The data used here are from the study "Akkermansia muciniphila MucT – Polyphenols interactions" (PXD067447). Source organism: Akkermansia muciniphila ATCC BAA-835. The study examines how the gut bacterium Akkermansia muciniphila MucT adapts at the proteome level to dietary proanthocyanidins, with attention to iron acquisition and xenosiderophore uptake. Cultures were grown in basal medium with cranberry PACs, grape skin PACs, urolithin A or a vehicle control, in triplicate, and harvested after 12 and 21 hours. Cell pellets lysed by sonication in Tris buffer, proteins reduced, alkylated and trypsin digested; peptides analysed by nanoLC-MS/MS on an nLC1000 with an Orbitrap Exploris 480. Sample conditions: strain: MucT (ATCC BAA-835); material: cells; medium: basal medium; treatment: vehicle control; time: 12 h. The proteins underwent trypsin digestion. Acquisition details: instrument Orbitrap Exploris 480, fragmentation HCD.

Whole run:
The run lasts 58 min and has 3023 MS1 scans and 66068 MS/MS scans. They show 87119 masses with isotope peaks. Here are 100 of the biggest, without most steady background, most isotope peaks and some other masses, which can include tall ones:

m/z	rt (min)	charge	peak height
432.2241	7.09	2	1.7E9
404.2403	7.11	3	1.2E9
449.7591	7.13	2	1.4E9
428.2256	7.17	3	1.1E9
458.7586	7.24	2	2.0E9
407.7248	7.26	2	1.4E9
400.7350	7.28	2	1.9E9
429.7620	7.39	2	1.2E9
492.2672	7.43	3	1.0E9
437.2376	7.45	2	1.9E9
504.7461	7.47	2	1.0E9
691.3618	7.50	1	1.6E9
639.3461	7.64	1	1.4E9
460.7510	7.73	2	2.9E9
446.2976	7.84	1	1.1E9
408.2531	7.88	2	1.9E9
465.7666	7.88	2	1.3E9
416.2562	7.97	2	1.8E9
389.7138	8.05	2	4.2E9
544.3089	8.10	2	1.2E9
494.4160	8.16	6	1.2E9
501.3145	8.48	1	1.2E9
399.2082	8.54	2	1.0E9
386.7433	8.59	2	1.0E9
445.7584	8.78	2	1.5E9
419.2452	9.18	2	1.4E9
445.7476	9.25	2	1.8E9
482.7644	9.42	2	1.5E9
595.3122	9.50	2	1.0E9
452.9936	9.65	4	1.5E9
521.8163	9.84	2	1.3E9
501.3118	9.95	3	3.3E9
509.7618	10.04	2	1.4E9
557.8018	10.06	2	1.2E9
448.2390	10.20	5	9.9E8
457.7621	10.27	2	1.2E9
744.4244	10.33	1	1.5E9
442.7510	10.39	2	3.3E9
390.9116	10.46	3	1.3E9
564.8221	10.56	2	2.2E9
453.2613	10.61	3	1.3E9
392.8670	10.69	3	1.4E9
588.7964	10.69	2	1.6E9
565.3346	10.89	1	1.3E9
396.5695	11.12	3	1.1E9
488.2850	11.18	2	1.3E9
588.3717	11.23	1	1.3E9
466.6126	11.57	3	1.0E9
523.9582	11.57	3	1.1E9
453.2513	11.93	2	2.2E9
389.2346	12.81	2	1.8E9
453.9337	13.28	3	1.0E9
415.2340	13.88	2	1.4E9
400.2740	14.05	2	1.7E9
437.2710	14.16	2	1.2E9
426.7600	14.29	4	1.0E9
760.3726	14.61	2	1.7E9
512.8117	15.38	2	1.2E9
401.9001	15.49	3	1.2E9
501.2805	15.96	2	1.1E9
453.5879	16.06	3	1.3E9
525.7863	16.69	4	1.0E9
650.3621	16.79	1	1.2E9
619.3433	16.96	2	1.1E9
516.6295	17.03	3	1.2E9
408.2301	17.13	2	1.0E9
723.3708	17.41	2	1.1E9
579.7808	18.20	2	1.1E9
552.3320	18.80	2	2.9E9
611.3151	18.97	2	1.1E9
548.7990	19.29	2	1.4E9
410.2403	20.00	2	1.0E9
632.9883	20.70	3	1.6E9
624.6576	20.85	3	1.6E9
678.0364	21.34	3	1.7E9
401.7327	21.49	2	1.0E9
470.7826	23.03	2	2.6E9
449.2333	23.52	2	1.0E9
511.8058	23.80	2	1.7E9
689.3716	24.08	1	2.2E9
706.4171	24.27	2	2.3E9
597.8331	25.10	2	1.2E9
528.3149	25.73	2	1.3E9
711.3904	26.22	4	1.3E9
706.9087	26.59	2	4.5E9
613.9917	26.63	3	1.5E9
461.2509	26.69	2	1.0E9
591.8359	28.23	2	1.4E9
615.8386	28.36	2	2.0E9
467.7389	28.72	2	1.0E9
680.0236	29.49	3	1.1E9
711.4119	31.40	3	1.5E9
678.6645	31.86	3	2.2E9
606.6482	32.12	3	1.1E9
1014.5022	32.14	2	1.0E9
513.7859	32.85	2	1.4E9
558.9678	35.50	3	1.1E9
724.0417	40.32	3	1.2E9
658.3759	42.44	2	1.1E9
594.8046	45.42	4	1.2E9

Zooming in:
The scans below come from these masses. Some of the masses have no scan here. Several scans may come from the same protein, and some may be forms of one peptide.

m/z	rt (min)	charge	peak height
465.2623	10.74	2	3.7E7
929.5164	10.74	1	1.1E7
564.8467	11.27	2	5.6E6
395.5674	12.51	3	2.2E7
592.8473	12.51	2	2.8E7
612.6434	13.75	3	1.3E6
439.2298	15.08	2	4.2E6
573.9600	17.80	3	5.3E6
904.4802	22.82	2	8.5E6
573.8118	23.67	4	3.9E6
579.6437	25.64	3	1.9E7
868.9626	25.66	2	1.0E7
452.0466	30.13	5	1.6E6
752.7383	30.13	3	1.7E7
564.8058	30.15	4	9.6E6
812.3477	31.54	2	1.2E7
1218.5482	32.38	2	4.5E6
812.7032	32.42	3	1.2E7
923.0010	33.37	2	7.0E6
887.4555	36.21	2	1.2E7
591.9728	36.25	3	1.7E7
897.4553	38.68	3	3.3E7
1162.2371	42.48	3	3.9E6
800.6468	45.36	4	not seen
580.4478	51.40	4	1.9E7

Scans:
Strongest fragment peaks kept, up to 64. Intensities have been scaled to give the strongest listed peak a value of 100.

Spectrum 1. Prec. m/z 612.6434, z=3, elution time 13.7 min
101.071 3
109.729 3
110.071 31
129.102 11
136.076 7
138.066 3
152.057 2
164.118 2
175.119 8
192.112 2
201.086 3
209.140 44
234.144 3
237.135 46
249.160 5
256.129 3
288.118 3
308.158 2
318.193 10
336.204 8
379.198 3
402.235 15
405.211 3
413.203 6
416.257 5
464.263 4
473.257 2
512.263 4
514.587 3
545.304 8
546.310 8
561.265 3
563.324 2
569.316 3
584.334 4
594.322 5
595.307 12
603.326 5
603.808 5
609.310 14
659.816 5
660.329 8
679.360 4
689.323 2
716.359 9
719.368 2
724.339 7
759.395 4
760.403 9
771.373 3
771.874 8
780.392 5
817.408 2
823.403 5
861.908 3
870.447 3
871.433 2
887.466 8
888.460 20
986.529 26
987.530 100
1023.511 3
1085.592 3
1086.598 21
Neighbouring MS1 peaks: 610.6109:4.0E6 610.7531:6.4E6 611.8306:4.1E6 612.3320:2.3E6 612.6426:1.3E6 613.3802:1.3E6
Leading candidate: LYQIEEDKKQAEADR
Reliability: very likely, 90%
From: Peptide chain release factor 2 (prfB, A0A2N8II65)
Explained peaks:
y1: 175.119
y5: 561.265
y6: 689.323
y7: 817.408
y8++: 473.257
y11++: 659.816
y12++: 716.359
y13++: 780.392
y14++: 861.908
b3: 405.211
y8-H2O++: 464.263
y13-H2O++: 771.373
y13-NH3++: 771.874
a2: 249.160
imm(Q): 101.071
imm(Y): 136.076
Probably co-isolated: HVVQVDEGIAR, charge 2, m/z 611.83; its peaks: b2 237.135, b3 336.204, y5 545.304, y6 660.329, y7 759.395, y9 986.529, y10 1085.592

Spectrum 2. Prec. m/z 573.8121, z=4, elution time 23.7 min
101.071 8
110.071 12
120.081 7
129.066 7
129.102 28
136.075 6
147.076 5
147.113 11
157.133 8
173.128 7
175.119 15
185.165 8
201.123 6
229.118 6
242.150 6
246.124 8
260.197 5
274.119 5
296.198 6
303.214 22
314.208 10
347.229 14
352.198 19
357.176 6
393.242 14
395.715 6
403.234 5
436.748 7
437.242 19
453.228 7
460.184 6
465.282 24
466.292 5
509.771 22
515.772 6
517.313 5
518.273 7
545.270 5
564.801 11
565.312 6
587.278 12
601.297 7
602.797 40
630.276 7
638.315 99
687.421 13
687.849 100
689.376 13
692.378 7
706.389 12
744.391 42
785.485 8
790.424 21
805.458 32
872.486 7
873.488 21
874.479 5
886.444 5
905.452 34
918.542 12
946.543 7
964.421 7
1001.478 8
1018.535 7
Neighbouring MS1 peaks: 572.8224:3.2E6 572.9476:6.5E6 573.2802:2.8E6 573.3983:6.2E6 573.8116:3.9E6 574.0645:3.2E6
Leading candidate: ITHIPSGVIVAC[+71.0371]QNERSQLR
Reliability: toss-up, 40%
From: Peptide chain release factor 2 (prfB, A0A2N8II65), if the peptide is right
Explained peaks:
y1: 175.119
y8++: 515.772
y9++: 602.797
y10++: 638.315
y11++: 687.849
y12++: 744.391
b3: 352.198
b4: 465.282
b7: 706.389
b8: 805.458
b8++: 403.234
b9: 918.542
internal-QL: 242.150
imm(Q): 101.071
imm(H): 110.071

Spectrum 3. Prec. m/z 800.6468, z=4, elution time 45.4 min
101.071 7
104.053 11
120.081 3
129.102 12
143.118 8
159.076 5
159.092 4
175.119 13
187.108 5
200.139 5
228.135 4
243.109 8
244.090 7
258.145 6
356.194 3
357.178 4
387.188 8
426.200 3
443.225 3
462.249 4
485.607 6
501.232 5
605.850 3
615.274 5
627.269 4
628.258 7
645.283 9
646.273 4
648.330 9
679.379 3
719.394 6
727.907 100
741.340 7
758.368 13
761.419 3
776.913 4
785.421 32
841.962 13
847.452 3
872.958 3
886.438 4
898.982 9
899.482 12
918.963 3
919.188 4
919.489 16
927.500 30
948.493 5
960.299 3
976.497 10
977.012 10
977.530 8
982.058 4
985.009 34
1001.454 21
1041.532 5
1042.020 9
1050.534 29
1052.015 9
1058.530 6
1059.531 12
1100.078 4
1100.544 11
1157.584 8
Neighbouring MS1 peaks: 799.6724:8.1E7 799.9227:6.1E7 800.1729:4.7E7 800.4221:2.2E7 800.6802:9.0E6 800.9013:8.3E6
Leading candidate: TGVESGNIQDVMDGNLDPFIEAMLRGHKR
Reliability: near certain, 99%
From: Peptide chain release factor 2 (prfB, A0A2N8II65)
Explained peaks:
y1: 175.119
y10++: 605.850
y11++: 679.379
y12++: 727.907
y12+++: 485.607
y13++: 785.421
y14++: 841.962
y15++: 898.982
y16++: 927.500
y17++: 985.009
y18++: 1050.534
y20++: 1157.584
b2: 159.076
b3: 258.145
b4: 387.188
b7: 645.283
b8: 758.368
b9: 886.438
b10: 1001.454
y12-NH3++: 719.394
y13-NH3++: 776.913
y17-NH3++: 976.497
y18-H2O++: 1041.532
y18-NH3++: 1042.020
b7-H2O: 627.269
b7-NH3: 628.258
b8-NH3: 741.340
internal-NI-CO: 200.139
internal-NI: 228.135
internal-IQD: 357.178
imm(Q): 101.071
imm(M): 104.053
imm(F): 120.081
y15++ isotope: 899.482
Probably co-isolated: GANLSPSAQNDLEVAKIMALIPDKDWNGVK, charge 4, m/z 799.42; its peaks: b3 243.109, b4 356.194, b5 443.225, y9 1058.530

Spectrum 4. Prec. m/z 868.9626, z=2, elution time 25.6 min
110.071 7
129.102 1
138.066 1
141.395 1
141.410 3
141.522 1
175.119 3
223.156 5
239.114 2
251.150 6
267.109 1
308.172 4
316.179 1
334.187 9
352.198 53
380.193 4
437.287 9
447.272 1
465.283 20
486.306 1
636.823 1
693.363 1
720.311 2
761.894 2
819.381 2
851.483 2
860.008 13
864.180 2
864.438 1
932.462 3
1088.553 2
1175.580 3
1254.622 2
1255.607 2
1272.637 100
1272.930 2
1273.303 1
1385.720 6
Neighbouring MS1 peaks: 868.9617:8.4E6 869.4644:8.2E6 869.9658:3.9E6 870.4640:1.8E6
Leading candidate: ITHIPSGVIVACQNER
Reliability: near certain, 99%
From: Peptide chain release factor 2 (prfB, A0A2N8II65)
Explained peaks:
y1: 175.119
y6: 720.311
y7: 819.381
y8: 932.462
y10: 1088.553
y11: 1175.580
y12: 1272.637
y12++: 636.823
y13: 1385.720
y13++: 693.363
y14++: 761.894
b3: 352.198
b4: 465.283
y12-H2O: 1254.622
y12-NH3: 1255.607
b3-H2O: 334.187
b4-H2O: 447.272
a4: 437.287
internal-HI-CO: 223.156
internal-TH: 239.114
internal-HI: 251.150
imm(H): 110.071

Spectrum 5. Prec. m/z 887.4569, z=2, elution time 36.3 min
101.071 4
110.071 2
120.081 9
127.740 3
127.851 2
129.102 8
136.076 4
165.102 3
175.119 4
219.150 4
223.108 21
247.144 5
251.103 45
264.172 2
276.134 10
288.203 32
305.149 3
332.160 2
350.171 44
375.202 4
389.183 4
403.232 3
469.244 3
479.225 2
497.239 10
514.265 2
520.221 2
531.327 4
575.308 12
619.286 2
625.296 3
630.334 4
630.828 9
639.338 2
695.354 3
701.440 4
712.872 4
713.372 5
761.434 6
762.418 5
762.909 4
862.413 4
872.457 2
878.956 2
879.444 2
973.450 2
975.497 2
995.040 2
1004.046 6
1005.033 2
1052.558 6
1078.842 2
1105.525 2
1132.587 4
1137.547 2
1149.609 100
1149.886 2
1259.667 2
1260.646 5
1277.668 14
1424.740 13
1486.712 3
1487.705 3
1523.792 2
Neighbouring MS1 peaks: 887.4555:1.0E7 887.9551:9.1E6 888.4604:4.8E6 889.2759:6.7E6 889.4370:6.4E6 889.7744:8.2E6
Leading candidate: SYVFQPYQMVKDLR
Reliability: near certain, 99%
From: Peptide chain release factor 2 (prfB, A0A2N8II65)
Explained peaks:
y1: 175.119
y2: 288.203
y3: 403.232
y4: 531.327
y6: 761.434
y8: 1052.558
y9: 1149.609
y9++: 575.308
y10: 1277.668
y10++: 639.338
y11: 1424.740
y11++: 712.872
y12: 1523.792
b2: 251.103
b3: 350.171
b4: 497.239
b5: 625.296
b12: 1486.712
y9-NH3: 1132.587
y10-H2O: 1259.667
y10-NH3: 1260.646
y10-H2O++: 630.334
y10-NH3++: 630.828
b3-H2O: 332.160
b4-H2O: 479.225
a2: 223.108
a4: 469.244
internal-VF-CO: 219.150
internal-VF: 247.144
internal-FQ: 276.134
internal-VFQ: 375.202
internal-QPY: 389.183
internal-PYQM: 520.221
imm(Q): 101.071
imm(F): 120.081
imm(Y): 136.076
y11++ isotope: 713.372
b12 isotope: 1487.705

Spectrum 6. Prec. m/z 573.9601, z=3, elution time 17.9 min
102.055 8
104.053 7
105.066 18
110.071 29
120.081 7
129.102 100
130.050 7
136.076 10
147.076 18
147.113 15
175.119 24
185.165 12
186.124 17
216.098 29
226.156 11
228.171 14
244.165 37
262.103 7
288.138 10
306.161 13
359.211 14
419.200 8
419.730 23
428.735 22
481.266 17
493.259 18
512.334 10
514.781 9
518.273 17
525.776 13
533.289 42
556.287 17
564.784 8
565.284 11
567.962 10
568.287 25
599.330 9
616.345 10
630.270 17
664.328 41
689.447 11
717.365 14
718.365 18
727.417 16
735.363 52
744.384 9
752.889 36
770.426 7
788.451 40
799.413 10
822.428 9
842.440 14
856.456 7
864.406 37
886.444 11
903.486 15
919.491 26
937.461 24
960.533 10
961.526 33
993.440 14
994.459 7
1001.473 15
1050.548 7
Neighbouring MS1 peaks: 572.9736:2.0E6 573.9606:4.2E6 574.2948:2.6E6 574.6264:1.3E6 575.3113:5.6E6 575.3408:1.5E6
Leading candidate: SQLRNKEEAMNMLR
Reliability: near certain, 99%
From: Peptide chain release factor 2 (prfB, A0A2N8II65)
Explained peaks:
y1: 175.119
y4: 533.289
y5: 664.328
y6: 735.363
y7: 864.406
y8: 993.440
y12++: 752.889
b2: 216.098
b5: 599.330
b6: 727.417
b7: 856.456
b7++: 428.735
b8++: 493.259
y12-NH3++: 744.384
b7-H2O++: 419.730
precursor-H2O+++: 567.962
precursor-NH3+++: 568.287
internal-LRNK: 512.334
imm(E): 102.055
imm(M): 104.053
Probably co-isolated: DFRVPPSSDQ, charge 2, m/z 574.27; its peaks: y1 147.076, y2 262.103, b4 518.273, y6 630.270, b7 799.413, b8 886.444, b9 1001.473

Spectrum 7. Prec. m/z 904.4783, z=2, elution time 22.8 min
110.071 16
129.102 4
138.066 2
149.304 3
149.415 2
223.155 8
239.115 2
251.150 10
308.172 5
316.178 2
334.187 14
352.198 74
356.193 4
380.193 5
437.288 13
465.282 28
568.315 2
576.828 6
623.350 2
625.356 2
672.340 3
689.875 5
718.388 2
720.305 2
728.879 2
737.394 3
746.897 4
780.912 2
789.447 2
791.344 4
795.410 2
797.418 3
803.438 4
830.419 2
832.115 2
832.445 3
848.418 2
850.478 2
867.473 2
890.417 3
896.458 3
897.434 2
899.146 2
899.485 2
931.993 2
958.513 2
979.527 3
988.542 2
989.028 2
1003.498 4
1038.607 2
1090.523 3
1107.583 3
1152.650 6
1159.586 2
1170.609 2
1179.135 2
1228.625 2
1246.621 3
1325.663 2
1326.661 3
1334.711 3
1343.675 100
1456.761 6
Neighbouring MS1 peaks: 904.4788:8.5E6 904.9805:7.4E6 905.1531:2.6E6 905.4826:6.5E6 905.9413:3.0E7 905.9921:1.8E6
Relative to scan 4, the neutral mass is about 71.03 Da heavier. The peaks in common include scan 4's b3 and b4. Shifted by that mass: scan 4's y6 to 791.344, y7 to 890.417, y8 to 1003.498, y10 to 1159.586, y11 to 1246.621.
Leading candidate: ITHIPSGVIVAC[+71.0371]QNER
Reliability: likely, 70%
From: Peptide chain release factor 2 (prfB, A0A2N8II65), if the peptide is right
Explained peaks:
y5: 720.305
y6: 791.344
y7: 890.417
y8: 1003.498
y10: 1159.586
y11: 1246.621
y12: 1343.675
y12++: 672.340
y13: 1456.761
y13++: 728.879
y14++: 797.418
b3: 352.198
b4: 465.282
y11-H2O: 1228.625
y12-H2O: 1325.663
y12-NH3: 1326.661
b3-H2O: 334.187
a4: 437.288
internal-HI-CO: 223.155
internal-TH: 239.115
internal-HI: 251.150
imm(H): 110.071

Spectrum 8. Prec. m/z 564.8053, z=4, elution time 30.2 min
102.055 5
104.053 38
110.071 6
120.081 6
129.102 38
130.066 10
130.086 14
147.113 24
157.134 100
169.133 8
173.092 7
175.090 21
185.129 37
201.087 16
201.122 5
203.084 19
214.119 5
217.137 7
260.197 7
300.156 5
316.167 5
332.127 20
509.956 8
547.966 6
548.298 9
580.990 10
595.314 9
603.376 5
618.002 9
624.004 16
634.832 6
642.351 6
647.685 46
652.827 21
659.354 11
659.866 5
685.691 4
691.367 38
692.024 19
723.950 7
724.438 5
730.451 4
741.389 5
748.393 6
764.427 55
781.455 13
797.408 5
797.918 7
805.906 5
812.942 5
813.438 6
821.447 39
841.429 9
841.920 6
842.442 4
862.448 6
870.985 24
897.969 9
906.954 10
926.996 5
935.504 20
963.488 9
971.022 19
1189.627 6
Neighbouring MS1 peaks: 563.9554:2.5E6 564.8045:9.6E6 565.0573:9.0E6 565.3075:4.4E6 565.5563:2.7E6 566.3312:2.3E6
Leading candidate: ALMAEVNPLKHRMEAFSALK
Reliability: near certain, 99%
From: Peptide chain release factor 2 (prfB, A0A2N8II65)
Explained peaks:
y1: 147.113
y2: 260.197
y10: 1189.627
y10++: 595.314
y11++: 659.354
y13++: 764.427
y13+++: 509.956
y14++: 821.447
y14+++: 547.966
y15++: 870.985
y15+++: 580.990
y16++: 935.504
y16+++: 624.004
y17++: 971.022
y17+++: 647.685
y18+++: 691.367
b2: 185.129
b3: 316.167
b17++: 963.488
y1-H2O: 129.102
y1-NH3: 130.086
y4-NH3++: 201.122
y7-NH3: 748.393
y14-NH3++: 812.942
y16-NH3++: 926.996
a2: 157.134
internal-AE-CO: 173.092
internal-MA-CO: 175.090
internal-AE: 201.087
internal-MA: 203.084
internal-VN: 214.119
internal-AEV: 300.156
internal-MAE: 332.127
imm(E): 102.055
imm(M): 104.053
imm(H): 110.071
imm(F): 120.081
y14+++ isotope: 548.298
y14-NH3++ isotope: 813.438

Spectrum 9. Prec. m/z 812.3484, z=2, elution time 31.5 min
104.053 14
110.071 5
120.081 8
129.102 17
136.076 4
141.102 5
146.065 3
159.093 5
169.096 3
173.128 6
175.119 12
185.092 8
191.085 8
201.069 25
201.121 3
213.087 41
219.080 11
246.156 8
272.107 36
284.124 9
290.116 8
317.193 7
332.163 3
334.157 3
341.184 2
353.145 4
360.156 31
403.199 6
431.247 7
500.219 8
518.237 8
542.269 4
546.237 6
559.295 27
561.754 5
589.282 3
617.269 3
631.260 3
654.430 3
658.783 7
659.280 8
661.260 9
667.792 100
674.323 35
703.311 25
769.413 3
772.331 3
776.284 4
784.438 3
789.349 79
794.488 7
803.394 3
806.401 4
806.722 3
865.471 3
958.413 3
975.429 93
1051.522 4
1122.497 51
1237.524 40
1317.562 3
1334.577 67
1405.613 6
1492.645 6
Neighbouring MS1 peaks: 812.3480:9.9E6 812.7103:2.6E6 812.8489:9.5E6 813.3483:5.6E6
Leading candidate: MSAPDFWDDQNAAR
Reliability: near certain, 99%
From: Peptide chain release factor 2 (prfB, A0A2N8II65)
Explained peaks:
y1: 175.119
y2: 246.156
y3: 317.193
y5: 559.295
y6: 674.323
y7: 789.349
y8: 975.429
y9: 1122.497
y9++: 561.754
y10: 1237.524
y11: 1334.577
y11++: 667.792
y12: 1405.613
y12++: 703.311
y13: 1492.645
b2: 219.080
b3: 290.116
y5-NH3: 542.269
y11-NH3: 1317.562
y11-H2O++: 658.783
y11-NH3++: 659.280
b2-H2O: 201.069
b3-H2O: 272.107
b6-H2O: 631.260
a2: 191.085
internal-AP-CO: 141.102
internal-AP: 169.096
internal-PD-CO: 185.092
internal-PD: 213.087
internal-APD: 284.124
internal-FW: 334.157
internal-PDF: 360.156
internal-PDFW: 546.237
internal-PDFWD: 661.260
internal-PDFWDD: 776.284
imm(M): 104.053
imm(F): 120.081
imm(W): 159.093

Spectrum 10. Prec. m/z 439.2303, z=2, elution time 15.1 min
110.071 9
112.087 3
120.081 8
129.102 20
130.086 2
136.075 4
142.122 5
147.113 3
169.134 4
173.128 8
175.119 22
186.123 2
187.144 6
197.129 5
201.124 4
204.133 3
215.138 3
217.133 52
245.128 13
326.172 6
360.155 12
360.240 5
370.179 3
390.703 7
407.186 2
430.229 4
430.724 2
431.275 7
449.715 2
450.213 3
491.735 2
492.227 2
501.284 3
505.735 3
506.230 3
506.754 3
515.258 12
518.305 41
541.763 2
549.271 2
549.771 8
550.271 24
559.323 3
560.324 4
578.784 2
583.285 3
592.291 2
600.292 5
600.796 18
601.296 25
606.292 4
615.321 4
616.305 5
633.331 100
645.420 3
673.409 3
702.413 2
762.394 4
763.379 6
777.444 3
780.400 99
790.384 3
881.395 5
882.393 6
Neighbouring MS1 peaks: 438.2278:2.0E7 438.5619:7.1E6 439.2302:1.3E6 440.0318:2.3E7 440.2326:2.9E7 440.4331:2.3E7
Leading candidate: PFDSAGKR
Reliability: near certain, 99%
From: Peptide chain release factor 2 (prfB, A0A2N8II65)
Explained peaks:
y1: 175.119
y4: 431.275
y5: 518.305
y6: 633.331
y7: 780.400
y7++: 390.703
b2: 245.128
b3: 360.155
y6-H2O: 615.321
y6-NH3: 616.305
y7-H2O: 762.394
y7-NH3: 763.379
a2: 217.133
precursor-H2O++: 430.229
internal-GK: 186.123
imm(R-NH3): 112.087
imm(F): 120.081

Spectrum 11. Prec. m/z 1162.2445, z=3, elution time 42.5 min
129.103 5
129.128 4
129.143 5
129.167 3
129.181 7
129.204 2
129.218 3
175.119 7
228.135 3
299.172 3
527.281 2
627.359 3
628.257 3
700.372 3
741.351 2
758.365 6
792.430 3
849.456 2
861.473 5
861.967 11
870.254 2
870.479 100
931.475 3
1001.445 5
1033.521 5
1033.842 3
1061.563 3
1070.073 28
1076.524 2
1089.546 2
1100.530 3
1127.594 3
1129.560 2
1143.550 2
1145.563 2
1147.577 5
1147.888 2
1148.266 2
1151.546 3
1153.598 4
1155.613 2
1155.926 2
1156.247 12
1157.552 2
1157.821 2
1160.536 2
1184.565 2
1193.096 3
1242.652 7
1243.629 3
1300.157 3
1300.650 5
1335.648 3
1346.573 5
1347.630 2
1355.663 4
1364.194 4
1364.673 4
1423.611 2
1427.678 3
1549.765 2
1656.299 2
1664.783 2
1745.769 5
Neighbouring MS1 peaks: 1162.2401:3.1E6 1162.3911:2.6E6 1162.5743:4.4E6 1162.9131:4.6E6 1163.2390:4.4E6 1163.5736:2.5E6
Against scan 3, this peptide measures about 285.15 Da heavier. Recurring here: that scan's b8, b10 and y1. Moved by the same mass, divided by the ion's charge: scan 3's y12++ to 870.479 (y14++ here), y16++ to 1070.073 (y18++ here), y17++ to 1127.594 (y19++ here), y18++ to 1193.096 (y20++ here), y20++ to 1300.157 (y22++ here).
Leading candidate: TGVESGNIQDVMDGNLDPFIEAMLRGHKRER
Reliability: very likely, 90%
From: Peptide chain release factor 2 (prfB, A0A2N8II65)
Explained peaks:
y1: 175.119
y10++: 627.359
y14++: 870.479
y18++: 1070.073
y19++: 1127.594
y20++: 1193.096
y21++: 1242.652
y22++: 1300.157
y23++: 1364.194
y27++: 1549.765
y28+++: 1076.524
b8: 758.365
b10: 1001.445
b11: 1100.530
b13: 1346.573
b17: 1745.769
y14-H2O++: 861.473
y14-NH3++: 861.967
y18-NH3++: 1061.563
y20-NH3++: 1184.565
y23-NH3++: 1355.663
b7-NH3: 628.257
b8-NH3: 741.351
precursor-H2O+++: 1156.247
internal-NI: 228.135
y22++ isotope: 1300.650

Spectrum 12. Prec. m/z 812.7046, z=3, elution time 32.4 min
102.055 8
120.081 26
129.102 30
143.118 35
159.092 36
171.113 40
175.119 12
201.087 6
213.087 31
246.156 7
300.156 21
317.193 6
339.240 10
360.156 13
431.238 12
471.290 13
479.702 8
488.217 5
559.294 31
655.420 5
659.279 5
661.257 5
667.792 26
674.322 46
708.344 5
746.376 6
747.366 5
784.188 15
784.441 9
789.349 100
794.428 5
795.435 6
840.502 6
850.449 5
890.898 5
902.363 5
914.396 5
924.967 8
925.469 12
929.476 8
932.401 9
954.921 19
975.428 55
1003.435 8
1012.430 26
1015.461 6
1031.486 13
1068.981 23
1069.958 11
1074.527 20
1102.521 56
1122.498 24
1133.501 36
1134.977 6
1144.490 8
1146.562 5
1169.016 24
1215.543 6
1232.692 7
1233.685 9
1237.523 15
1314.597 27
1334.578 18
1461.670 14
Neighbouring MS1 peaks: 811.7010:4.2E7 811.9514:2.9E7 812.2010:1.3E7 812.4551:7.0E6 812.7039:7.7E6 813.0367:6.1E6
Relative to scan 9, this peptide measures about 812.41 Da heavier. Shared peaks include scan 9's y5, y6, y7, y8, y9, y10, y11 and y11++. Moved by the same mass: scan 9's b2 to 1031.486 (b9 here), b3 to 1102.521 (b10 here).
Leading candidate: VAELDERMSAPDFWDDQNAAR
Reliability: near certain, 99%
From: Peptide chain release factor 2 (prfB, A0A2N8II65)
Explained peaks:
y1: 175.119
y2: 246.156
y3: 317.193
y4: 431.238
y5: 559.294
y6: 674.322
y7: 789.349
y8: 975.428
y8++: 488.217
y9: 1122.498
y10: 1237.523
y11: 1334.578
y11++: 667.792
y16++: 954.921
y17++: 1012.430
y18++: 1068.981
y19++: 1133.501
y20++: 1169.016
b2: 171.113
b3: 300.156
b9: 1031.486
b10: 1102.521
b12: 1314.597
b13: 1461.670
b17++: 1003.435
y8-NH3++: 479.702
y11-NH3++: 659.279
a2: 143.118
a10: 1074.527
internal-AE: 201.087
internal-PD: 213.087
internal-PDF: 360.156
imm(E): 102.055
imm(F): 120.081
imm(W): 159.092

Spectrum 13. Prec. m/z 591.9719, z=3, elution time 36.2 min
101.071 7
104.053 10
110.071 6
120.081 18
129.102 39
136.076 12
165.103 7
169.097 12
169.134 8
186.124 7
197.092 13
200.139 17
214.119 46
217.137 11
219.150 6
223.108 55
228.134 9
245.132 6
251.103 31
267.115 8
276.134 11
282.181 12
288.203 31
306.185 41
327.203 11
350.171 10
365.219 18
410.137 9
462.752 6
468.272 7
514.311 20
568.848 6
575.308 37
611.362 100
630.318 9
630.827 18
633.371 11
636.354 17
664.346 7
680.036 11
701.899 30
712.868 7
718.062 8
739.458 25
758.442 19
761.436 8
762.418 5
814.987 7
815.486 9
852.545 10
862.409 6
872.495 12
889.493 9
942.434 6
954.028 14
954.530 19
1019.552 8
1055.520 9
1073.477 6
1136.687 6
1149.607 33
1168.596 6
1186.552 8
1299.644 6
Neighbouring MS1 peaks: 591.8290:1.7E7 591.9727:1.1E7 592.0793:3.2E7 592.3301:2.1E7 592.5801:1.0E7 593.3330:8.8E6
The same neutral mass as scan 5, in a different charge state and at about the same time. The peaks in common include that scan's b2, b3, y2, y6, y9, y9++ and y11++.
Leading candidate: SYVFQPYQMVKDLR
Reliability: very likely, 90%
From: Peptide chain release factor 2 (prfB, A0A2N8II65)
Explained peaks:
y2: 288.203
y6: 761.436
y7: 889.493
y9: 1149.607
y9++: 575.308
y11++: 712.868
b2: 251.103
b3: 350.171
y10-NH3++: 630.827
a2: 223.108
imm(Q): 101.071
imm(M): 104.053
imm(F): 120.081
imm(Y): 136.076
Probably co-isolated: VNLMYDILHEGNIIKPPKGGR, charge 4, m/z 591.83; its peaks: b2 214.119, b3 327.203, y5 514.311, y6 611.362, y7 739.458, y8 852.545, y11 1136.687

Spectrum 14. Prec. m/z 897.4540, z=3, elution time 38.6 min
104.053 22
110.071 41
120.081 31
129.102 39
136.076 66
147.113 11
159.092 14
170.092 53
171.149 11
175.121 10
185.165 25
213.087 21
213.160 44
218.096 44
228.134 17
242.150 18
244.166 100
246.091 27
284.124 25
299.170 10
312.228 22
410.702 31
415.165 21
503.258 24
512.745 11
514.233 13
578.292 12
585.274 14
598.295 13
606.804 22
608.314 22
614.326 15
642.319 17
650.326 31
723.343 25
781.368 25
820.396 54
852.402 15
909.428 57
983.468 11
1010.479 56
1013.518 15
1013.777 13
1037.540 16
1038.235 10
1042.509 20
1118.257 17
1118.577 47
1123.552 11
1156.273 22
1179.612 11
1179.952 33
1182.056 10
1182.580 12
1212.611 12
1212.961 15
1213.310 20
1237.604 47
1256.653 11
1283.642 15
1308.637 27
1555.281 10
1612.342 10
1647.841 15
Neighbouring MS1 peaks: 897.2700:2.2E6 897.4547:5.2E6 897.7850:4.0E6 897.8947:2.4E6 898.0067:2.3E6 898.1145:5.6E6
Leading candidate: IQANNANTGTGIGAVAGGLTGAMFGGGNAK
Reliability: very likely, 90%
From: 17 kDa surface antigen (Amuc_1310, B2URP9)
Explained peaks:
y1: 147.113
y6: 503.258
y7: 650.326
y8: 781.368
y9: 852.402
y10: 909.428
y11: 1010.479
y12: 1123.552
y14: 1237.604
y15: 1308.637
b2: 242.150
b13: 1212.611
b14: 1283.642
y1-H2O: 129.102
internal-GIG: 228.134
internal-GIGA: 299.170
imm(M): 104.053
imm(F): 120.081

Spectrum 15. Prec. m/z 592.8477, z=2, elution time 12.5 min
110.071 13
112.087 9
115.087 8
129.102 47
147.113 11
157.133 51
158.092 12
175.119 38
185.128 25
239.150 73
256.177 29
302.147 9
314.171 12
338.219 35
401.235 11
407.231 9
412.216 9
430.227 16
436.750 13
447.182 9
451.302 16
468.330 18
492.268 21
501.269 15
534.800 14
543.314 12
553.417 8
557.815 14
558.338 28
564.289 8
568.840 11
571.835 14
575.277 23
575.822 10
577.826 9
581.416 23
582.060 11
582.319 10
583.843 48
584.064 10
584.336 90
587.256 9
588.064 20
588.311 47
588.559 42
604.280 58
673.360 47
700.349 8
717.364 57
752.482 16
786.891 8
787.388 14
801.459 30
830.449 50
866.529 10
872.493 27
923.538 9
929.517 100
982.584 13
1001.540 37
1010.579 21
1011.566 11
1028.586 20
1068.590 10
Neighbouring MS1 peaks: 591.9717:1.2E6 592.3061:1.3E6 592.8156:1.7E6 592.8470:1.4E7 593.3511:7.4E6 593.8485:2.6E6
Leading candidate: VRVIIGNNGSR
Reliability: near certain, 99%
From: 17 kDa surface antigen (Amuc_1310, B2URP9)
Explained peaks:
y1: 175.119
y6: 604.280
y7: 717.364
y8: 830.449
y9: 929.517
y10++: 543.314
b2: 256.177
b4: 468.330
b5: 581.416
b7: 752.482
b8: 866.529
b9: 923.538
b10: 1010.579
y1-NH3: 158.092
y3-NH3: 302.147
y6-NH3: 587.256
y10-NH3: 1068.590
y10-NH3++: 534.800
b2-NH3: 239.150
b3-NH3: 338.219
b4-NH3: 451.302
a5: 553.417
a10: 982.584
precursor-H2O++: 583.843
precursor-NH3++: 584.336
imm(R-NH3): 112.087
Probably co-isolated: AIEAKDGAALRA, charge 2, m/z 593.33; its peaks: b2 185.128, b3 314.171, y6 558.338, y7 673.360, y8 801.459, y9 872.493, y10 1001.540

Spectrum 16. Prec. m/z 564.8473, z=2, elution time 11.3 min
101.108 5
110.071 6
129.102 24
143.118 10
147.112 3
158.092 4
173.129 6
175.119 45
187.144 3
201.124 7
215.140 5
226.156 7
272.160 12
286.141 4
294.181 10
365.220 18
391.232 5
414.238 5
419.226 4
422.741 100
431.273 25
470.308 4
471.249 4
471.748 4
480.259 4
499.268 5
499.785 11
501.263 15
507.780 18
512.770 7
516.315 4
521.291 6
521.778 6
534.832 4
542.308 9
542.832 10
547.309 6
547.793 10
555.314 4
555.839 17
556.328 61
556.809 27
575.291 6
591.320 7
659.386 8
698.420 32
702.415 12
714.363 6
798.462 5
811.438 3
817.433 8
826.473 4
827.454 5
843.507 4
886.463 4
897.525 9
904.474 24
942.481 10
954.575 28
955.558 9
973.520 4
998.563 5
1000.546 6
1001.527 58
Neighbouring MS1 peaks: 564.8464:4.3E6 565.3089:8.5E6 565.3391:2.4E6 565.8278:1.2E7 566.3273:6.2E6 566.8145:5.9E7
Leading candidate: ITVRLDQKR
Reliability: near certain, 98%
From: 17 kDa surface antigen (Amuc_1310, B2URP9)
Explained peaks:
y1: 175.119
y3: 431.273
y5: 659.386
b2: 215.140
b4: 470.308
b6: 698.420
b7: 826.473
b8: 954.575
y1-NH3: 158.092
y6-NH3: 798.462
y7-NH3: 897.525
y8-NH3: 998.563
y8-NH3++: 499.785
a2: 187.144
precursor-H2O++: 555.839
precursor-NH3++: 556.328
imm(K): 101.108

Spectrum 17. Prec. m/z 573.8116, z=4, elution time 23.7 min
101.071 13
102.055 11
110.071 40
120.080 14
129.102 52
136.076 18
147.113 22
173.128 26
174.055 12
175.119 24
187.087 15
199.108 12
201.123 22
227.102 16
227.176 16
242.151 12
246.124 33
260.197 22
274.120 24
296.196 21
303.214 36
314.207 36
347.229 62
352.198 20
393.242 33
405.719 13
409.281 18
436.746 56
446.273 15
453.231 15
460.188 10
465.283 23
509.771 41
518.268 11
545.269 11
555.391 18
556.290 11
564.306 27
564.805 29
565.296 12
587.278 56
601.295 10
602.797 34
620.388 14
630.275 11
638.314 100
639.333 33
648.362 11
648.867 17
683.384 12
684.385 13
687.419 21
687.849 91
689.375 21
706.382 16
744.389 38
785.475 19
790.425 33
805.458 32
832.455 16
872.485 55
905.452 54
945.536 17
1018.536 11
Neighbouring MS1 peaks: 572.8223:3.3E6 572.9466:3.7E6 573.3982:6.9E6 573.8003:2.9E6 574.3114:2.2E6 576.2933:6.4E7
Leading candidate: ITHIPSGVIVAC[+71.0371]QNERSQLR
Reliability: long shot, 35%
From: Peptide chain release factor 2 (prfB, A0A2N8II65), if the peptide is right
Explained peaks:
y1: 175.119
y9++: 602.797
y10++: 638.314
y11++: 687.849
y12++: 744.389
b3: 352.198
b4: 465.283
b7: 706.382
b8: 805.458
imm(Q): 101.071
imm(E): 102.055
imm(H): 110.071

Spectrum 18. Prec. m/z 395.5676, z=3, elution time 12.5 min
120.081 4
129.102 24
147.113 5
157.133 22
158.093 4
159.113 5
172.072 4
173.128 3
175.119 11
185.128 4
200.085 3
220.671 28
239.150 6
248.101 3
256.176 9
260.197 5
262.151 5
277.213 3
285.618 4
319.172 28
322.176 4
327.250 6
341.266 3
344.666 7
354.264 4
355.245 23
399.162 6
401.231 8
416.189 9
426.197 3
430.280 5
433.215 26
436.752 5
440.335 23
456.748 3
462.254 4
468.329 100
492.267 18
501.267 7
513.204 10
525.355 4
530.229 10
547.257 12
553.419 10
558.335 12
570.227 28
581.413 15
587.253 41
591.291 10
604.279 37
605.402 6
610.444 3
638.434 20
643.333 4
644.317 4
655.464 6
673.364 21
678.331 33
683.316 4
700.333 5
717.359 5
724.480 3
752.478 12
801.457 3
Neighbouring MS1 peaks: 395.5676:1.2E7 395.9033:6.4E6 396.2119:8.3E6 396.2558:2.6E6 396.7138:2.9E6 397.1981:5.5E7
The same neutral mass as scan 15, in a different charge state and at about the same time. Recurring here: that scan's b2, b4, b5, b7, y1, y6 and y7.
Leading candidate: VRVIIGNNGSR
Reliability: near certain, 99%
From: 17 kDa surface antigen (Amuc_1310, B2URP9)
Explained peaks:
y1: 175.119
y2: 262.151
y3: 319.172
y4: 433.215
y5: 547.257
y6: 604.279
y7: 717.359
b2: 256.176
b3: 355.245
b4: 468.329
b5: 581.413
b6: 638.434
b7: 752.478
y1-NH3: 158.093
y4-NH3: 416.189
y5-NH3: 530.229
y6-NH3: 587.253
y7-NH3: 700.333
y9-NH3++: 456.748
b2-NH3: 239.150
b2-NH3++: 120.081
a3: 327.250
a4: 440.335
a5: 553.419
a6: 610.444
a7: 724.480
internal-GN: 172.072
Probably co-isolated: AIEAKDGAALRA, charge 3, m/z 395.89; its peaks: b2 185.128, y4 430.280, y6 558.335, y7 673.364, y8 801.457

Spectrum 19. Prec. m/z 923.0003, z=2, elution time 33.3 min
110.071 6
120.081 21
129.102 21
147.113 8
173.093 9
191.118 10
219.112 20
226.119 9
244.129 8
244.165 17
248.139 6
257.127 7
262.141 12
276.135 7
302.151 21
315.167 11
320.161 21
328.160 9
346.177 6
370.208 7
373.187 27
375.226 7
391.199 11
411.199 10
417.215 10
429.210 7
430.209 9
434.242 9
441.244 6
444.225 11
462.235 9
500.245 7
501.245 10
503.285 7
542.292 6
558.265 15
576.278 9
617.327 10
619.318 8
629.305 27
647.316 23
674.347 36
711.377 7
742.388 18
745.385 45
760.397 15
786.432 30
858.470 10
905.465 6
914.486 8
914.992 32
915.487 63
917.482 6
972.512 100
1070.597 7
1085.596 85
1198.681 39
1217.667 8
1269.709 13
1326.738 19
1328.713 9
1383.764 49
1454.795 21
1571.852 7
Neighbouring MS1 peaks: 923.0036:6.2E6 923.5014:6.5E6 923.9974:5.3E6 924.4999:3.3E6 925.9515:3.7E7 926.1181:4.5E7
Leading candidate: FATAAGGAILGGIAGNQIDK
Reliability: near certain, 99%
From: 17 kDa surface antigen (Amuc_1310, B2URP9)
Explained peaks:
y1: 147.113
y2: 262.141
y3: 375.226
y4: 503.285
y5: 617.327
y6: 674.347
y7: 745.385
y8: 858.470
y9: 915.487
y10: 972.512
y11: 1085.596
y12: 1198.681
y13: 1269.709
y14: 1326.738
y15: 1383.764
y16: 1454.795
b2: 219.112
b3: 320.161
b4: 391.199
b5: 462.235
b7: 576.278
b8: 647.316
b9: 760.397
y1-H2O: 129.102
y2-H2O: 244.129
b3-H2O: 302.151
b4-H2O: 373.187
b5-H2O: 444.225
b6-H2O: 501.245
b7-H2O: 558.265
b8-H2O: 629.305
b9-H2O: 742.388
a2: 191.118
a5: 434.242
a8: 619.318
precursor-NH3++: 914.486
internal-AT: 173.093
internal-AAGG: 257.127
internal-ATAA: 315.167
imm(F): 120.081

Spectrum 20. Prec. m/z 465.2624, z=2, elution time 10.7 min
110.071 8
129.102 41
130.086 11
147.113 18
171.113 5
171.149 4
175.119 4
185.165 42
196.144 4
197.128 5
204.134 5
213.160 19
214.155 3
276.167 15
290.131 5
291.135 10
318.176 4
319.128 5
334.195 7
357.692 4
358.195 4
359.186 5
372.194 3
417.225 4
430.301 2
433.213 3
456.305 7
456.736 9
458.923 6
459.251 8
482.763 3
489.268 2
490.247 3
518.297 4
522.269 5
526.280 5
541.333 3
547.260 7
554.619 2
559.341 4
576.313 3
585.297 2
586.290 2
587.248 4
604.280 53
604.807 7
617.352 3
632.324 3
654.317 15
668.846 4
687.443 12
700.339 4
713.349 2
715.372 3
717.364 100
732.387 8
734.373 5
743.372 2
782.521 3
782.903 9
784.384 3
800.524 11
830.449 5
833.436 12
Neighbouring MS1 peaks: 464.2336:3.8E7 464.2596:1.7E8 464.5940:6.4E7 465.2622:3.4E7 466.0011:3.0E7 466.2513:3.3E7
Relative to scan 15, this peptide measures about 255.17 Da lighter. Recurring here: that scan's y1, y6, y7 and y8. Moved by the same mass: scan 15's b4 to 213.160 (b2 here).
Leading candidate: VIIGNNGSR
Reliability: near certain, 99%
From: 17 kDa surface antigen (Amuc_1310, B2URP9)
Explained peaks:
y1: 175.119
y4: 433.213
y5: 547.260
y6: 604.280
y7: 717.364
y7++: 359.186
y8: 830.449
b2: 213.160
y6-NH3: 587.248
y7-NH3: 700.339
a2: 185.165
internal-IG: 171.113

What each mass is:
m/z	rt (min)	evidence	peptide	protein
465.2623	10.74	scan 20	VIIGNNGSR	17 kDa surface antigen (B2URP9)
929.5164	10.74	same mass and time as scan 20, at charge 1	VIIGNNGSR	17 kDa surface antigen (B2URP9)
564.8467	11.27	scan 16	ITVRLDQKR	17 kDa surface antigen (B2URP9)
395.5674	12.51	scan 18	VRVIIGNNGSR	17 kDa surface antigen (B2URP9)
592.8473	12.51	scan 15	VRVIIGNNGSR	17 kDa surface antigen (B2URP9)
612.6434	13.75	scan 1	LYQIEEDKKQAEADR	prfB
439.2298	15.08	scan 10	PFDSAGKR	prfB
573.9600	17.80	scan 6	SQLRNKEEAMNMLR	prfB
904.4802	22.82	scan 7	ITHIPSGVIVAC[+71.0371]QNER (uncertain)	prfB, if the peptide is right
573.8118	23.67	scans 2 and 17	ITHIPSGVIVAC[+71.0371]QNERSQLR (only a guess)	prfB, if the peptide is right
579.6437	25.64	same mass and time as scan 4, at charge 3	ITHIPSGVIVACQNER	prfB
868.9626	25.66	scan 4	ITHIPSGVIVACQNER	prfB
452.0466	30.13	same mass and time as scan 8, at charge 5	ALMAEVNPLKHRMEAFSALK	prfB
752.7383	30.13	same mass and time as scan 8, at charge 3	ALMAEVNPLKHRMEAFSALK	prfB
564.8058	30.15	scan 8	ALMAEVNPLKHRMEAFSALK	prfB
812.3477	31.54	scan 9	MSAPDFWDDQNAAR	prfB
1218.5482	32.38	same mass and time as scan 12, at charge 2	VAELDERMSAPDFWDDQNAAR	prfB
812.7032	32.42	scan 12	VAELDERMSAPDFWDDQNAAR	prfB
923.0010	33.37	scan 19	FATAAGGAILGGIAGNQIDK	17 kDa surface antigen (B2URP9)
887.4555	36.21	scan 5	SYVFQPYQMVKDLR	prfB
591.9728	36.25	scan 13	SYVFQPYQMVKDLR	prfB
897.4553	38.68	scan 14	IQANNANTGTGIGAVAGGLTGAMFGGGNAK	17 kDa surface antigen (B2URP9)
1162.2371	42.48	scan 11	TGVESGNIQDVMDGNLDPFIEAMLRGHKRER	prfB
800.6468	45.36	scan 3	TGVESGNIQDVMDGNLDPFIEAMLRGHKR	prfB
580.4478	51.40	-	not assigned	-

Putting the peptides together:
- Scans 1, 3, 4, 5, 6, 8, 9, 10, 11, 12 and 13: 10 peptides of Peptide chain release factor 2 (prfB, A0A2N8II65). These scans cover residues 32-72, 204-211, 261-290, 293-307 and 323-367 of its 367 residues. Scans 2, 7 and 17 may belong here too.
- Scans 14, 15, 16, 18, 19 and 20: 5 peptides of 17 kDa surface antigen (Amuc_1310, B2URP9). These scans cover residues 54-103, 113-121 and 145-155 of its 159 residues.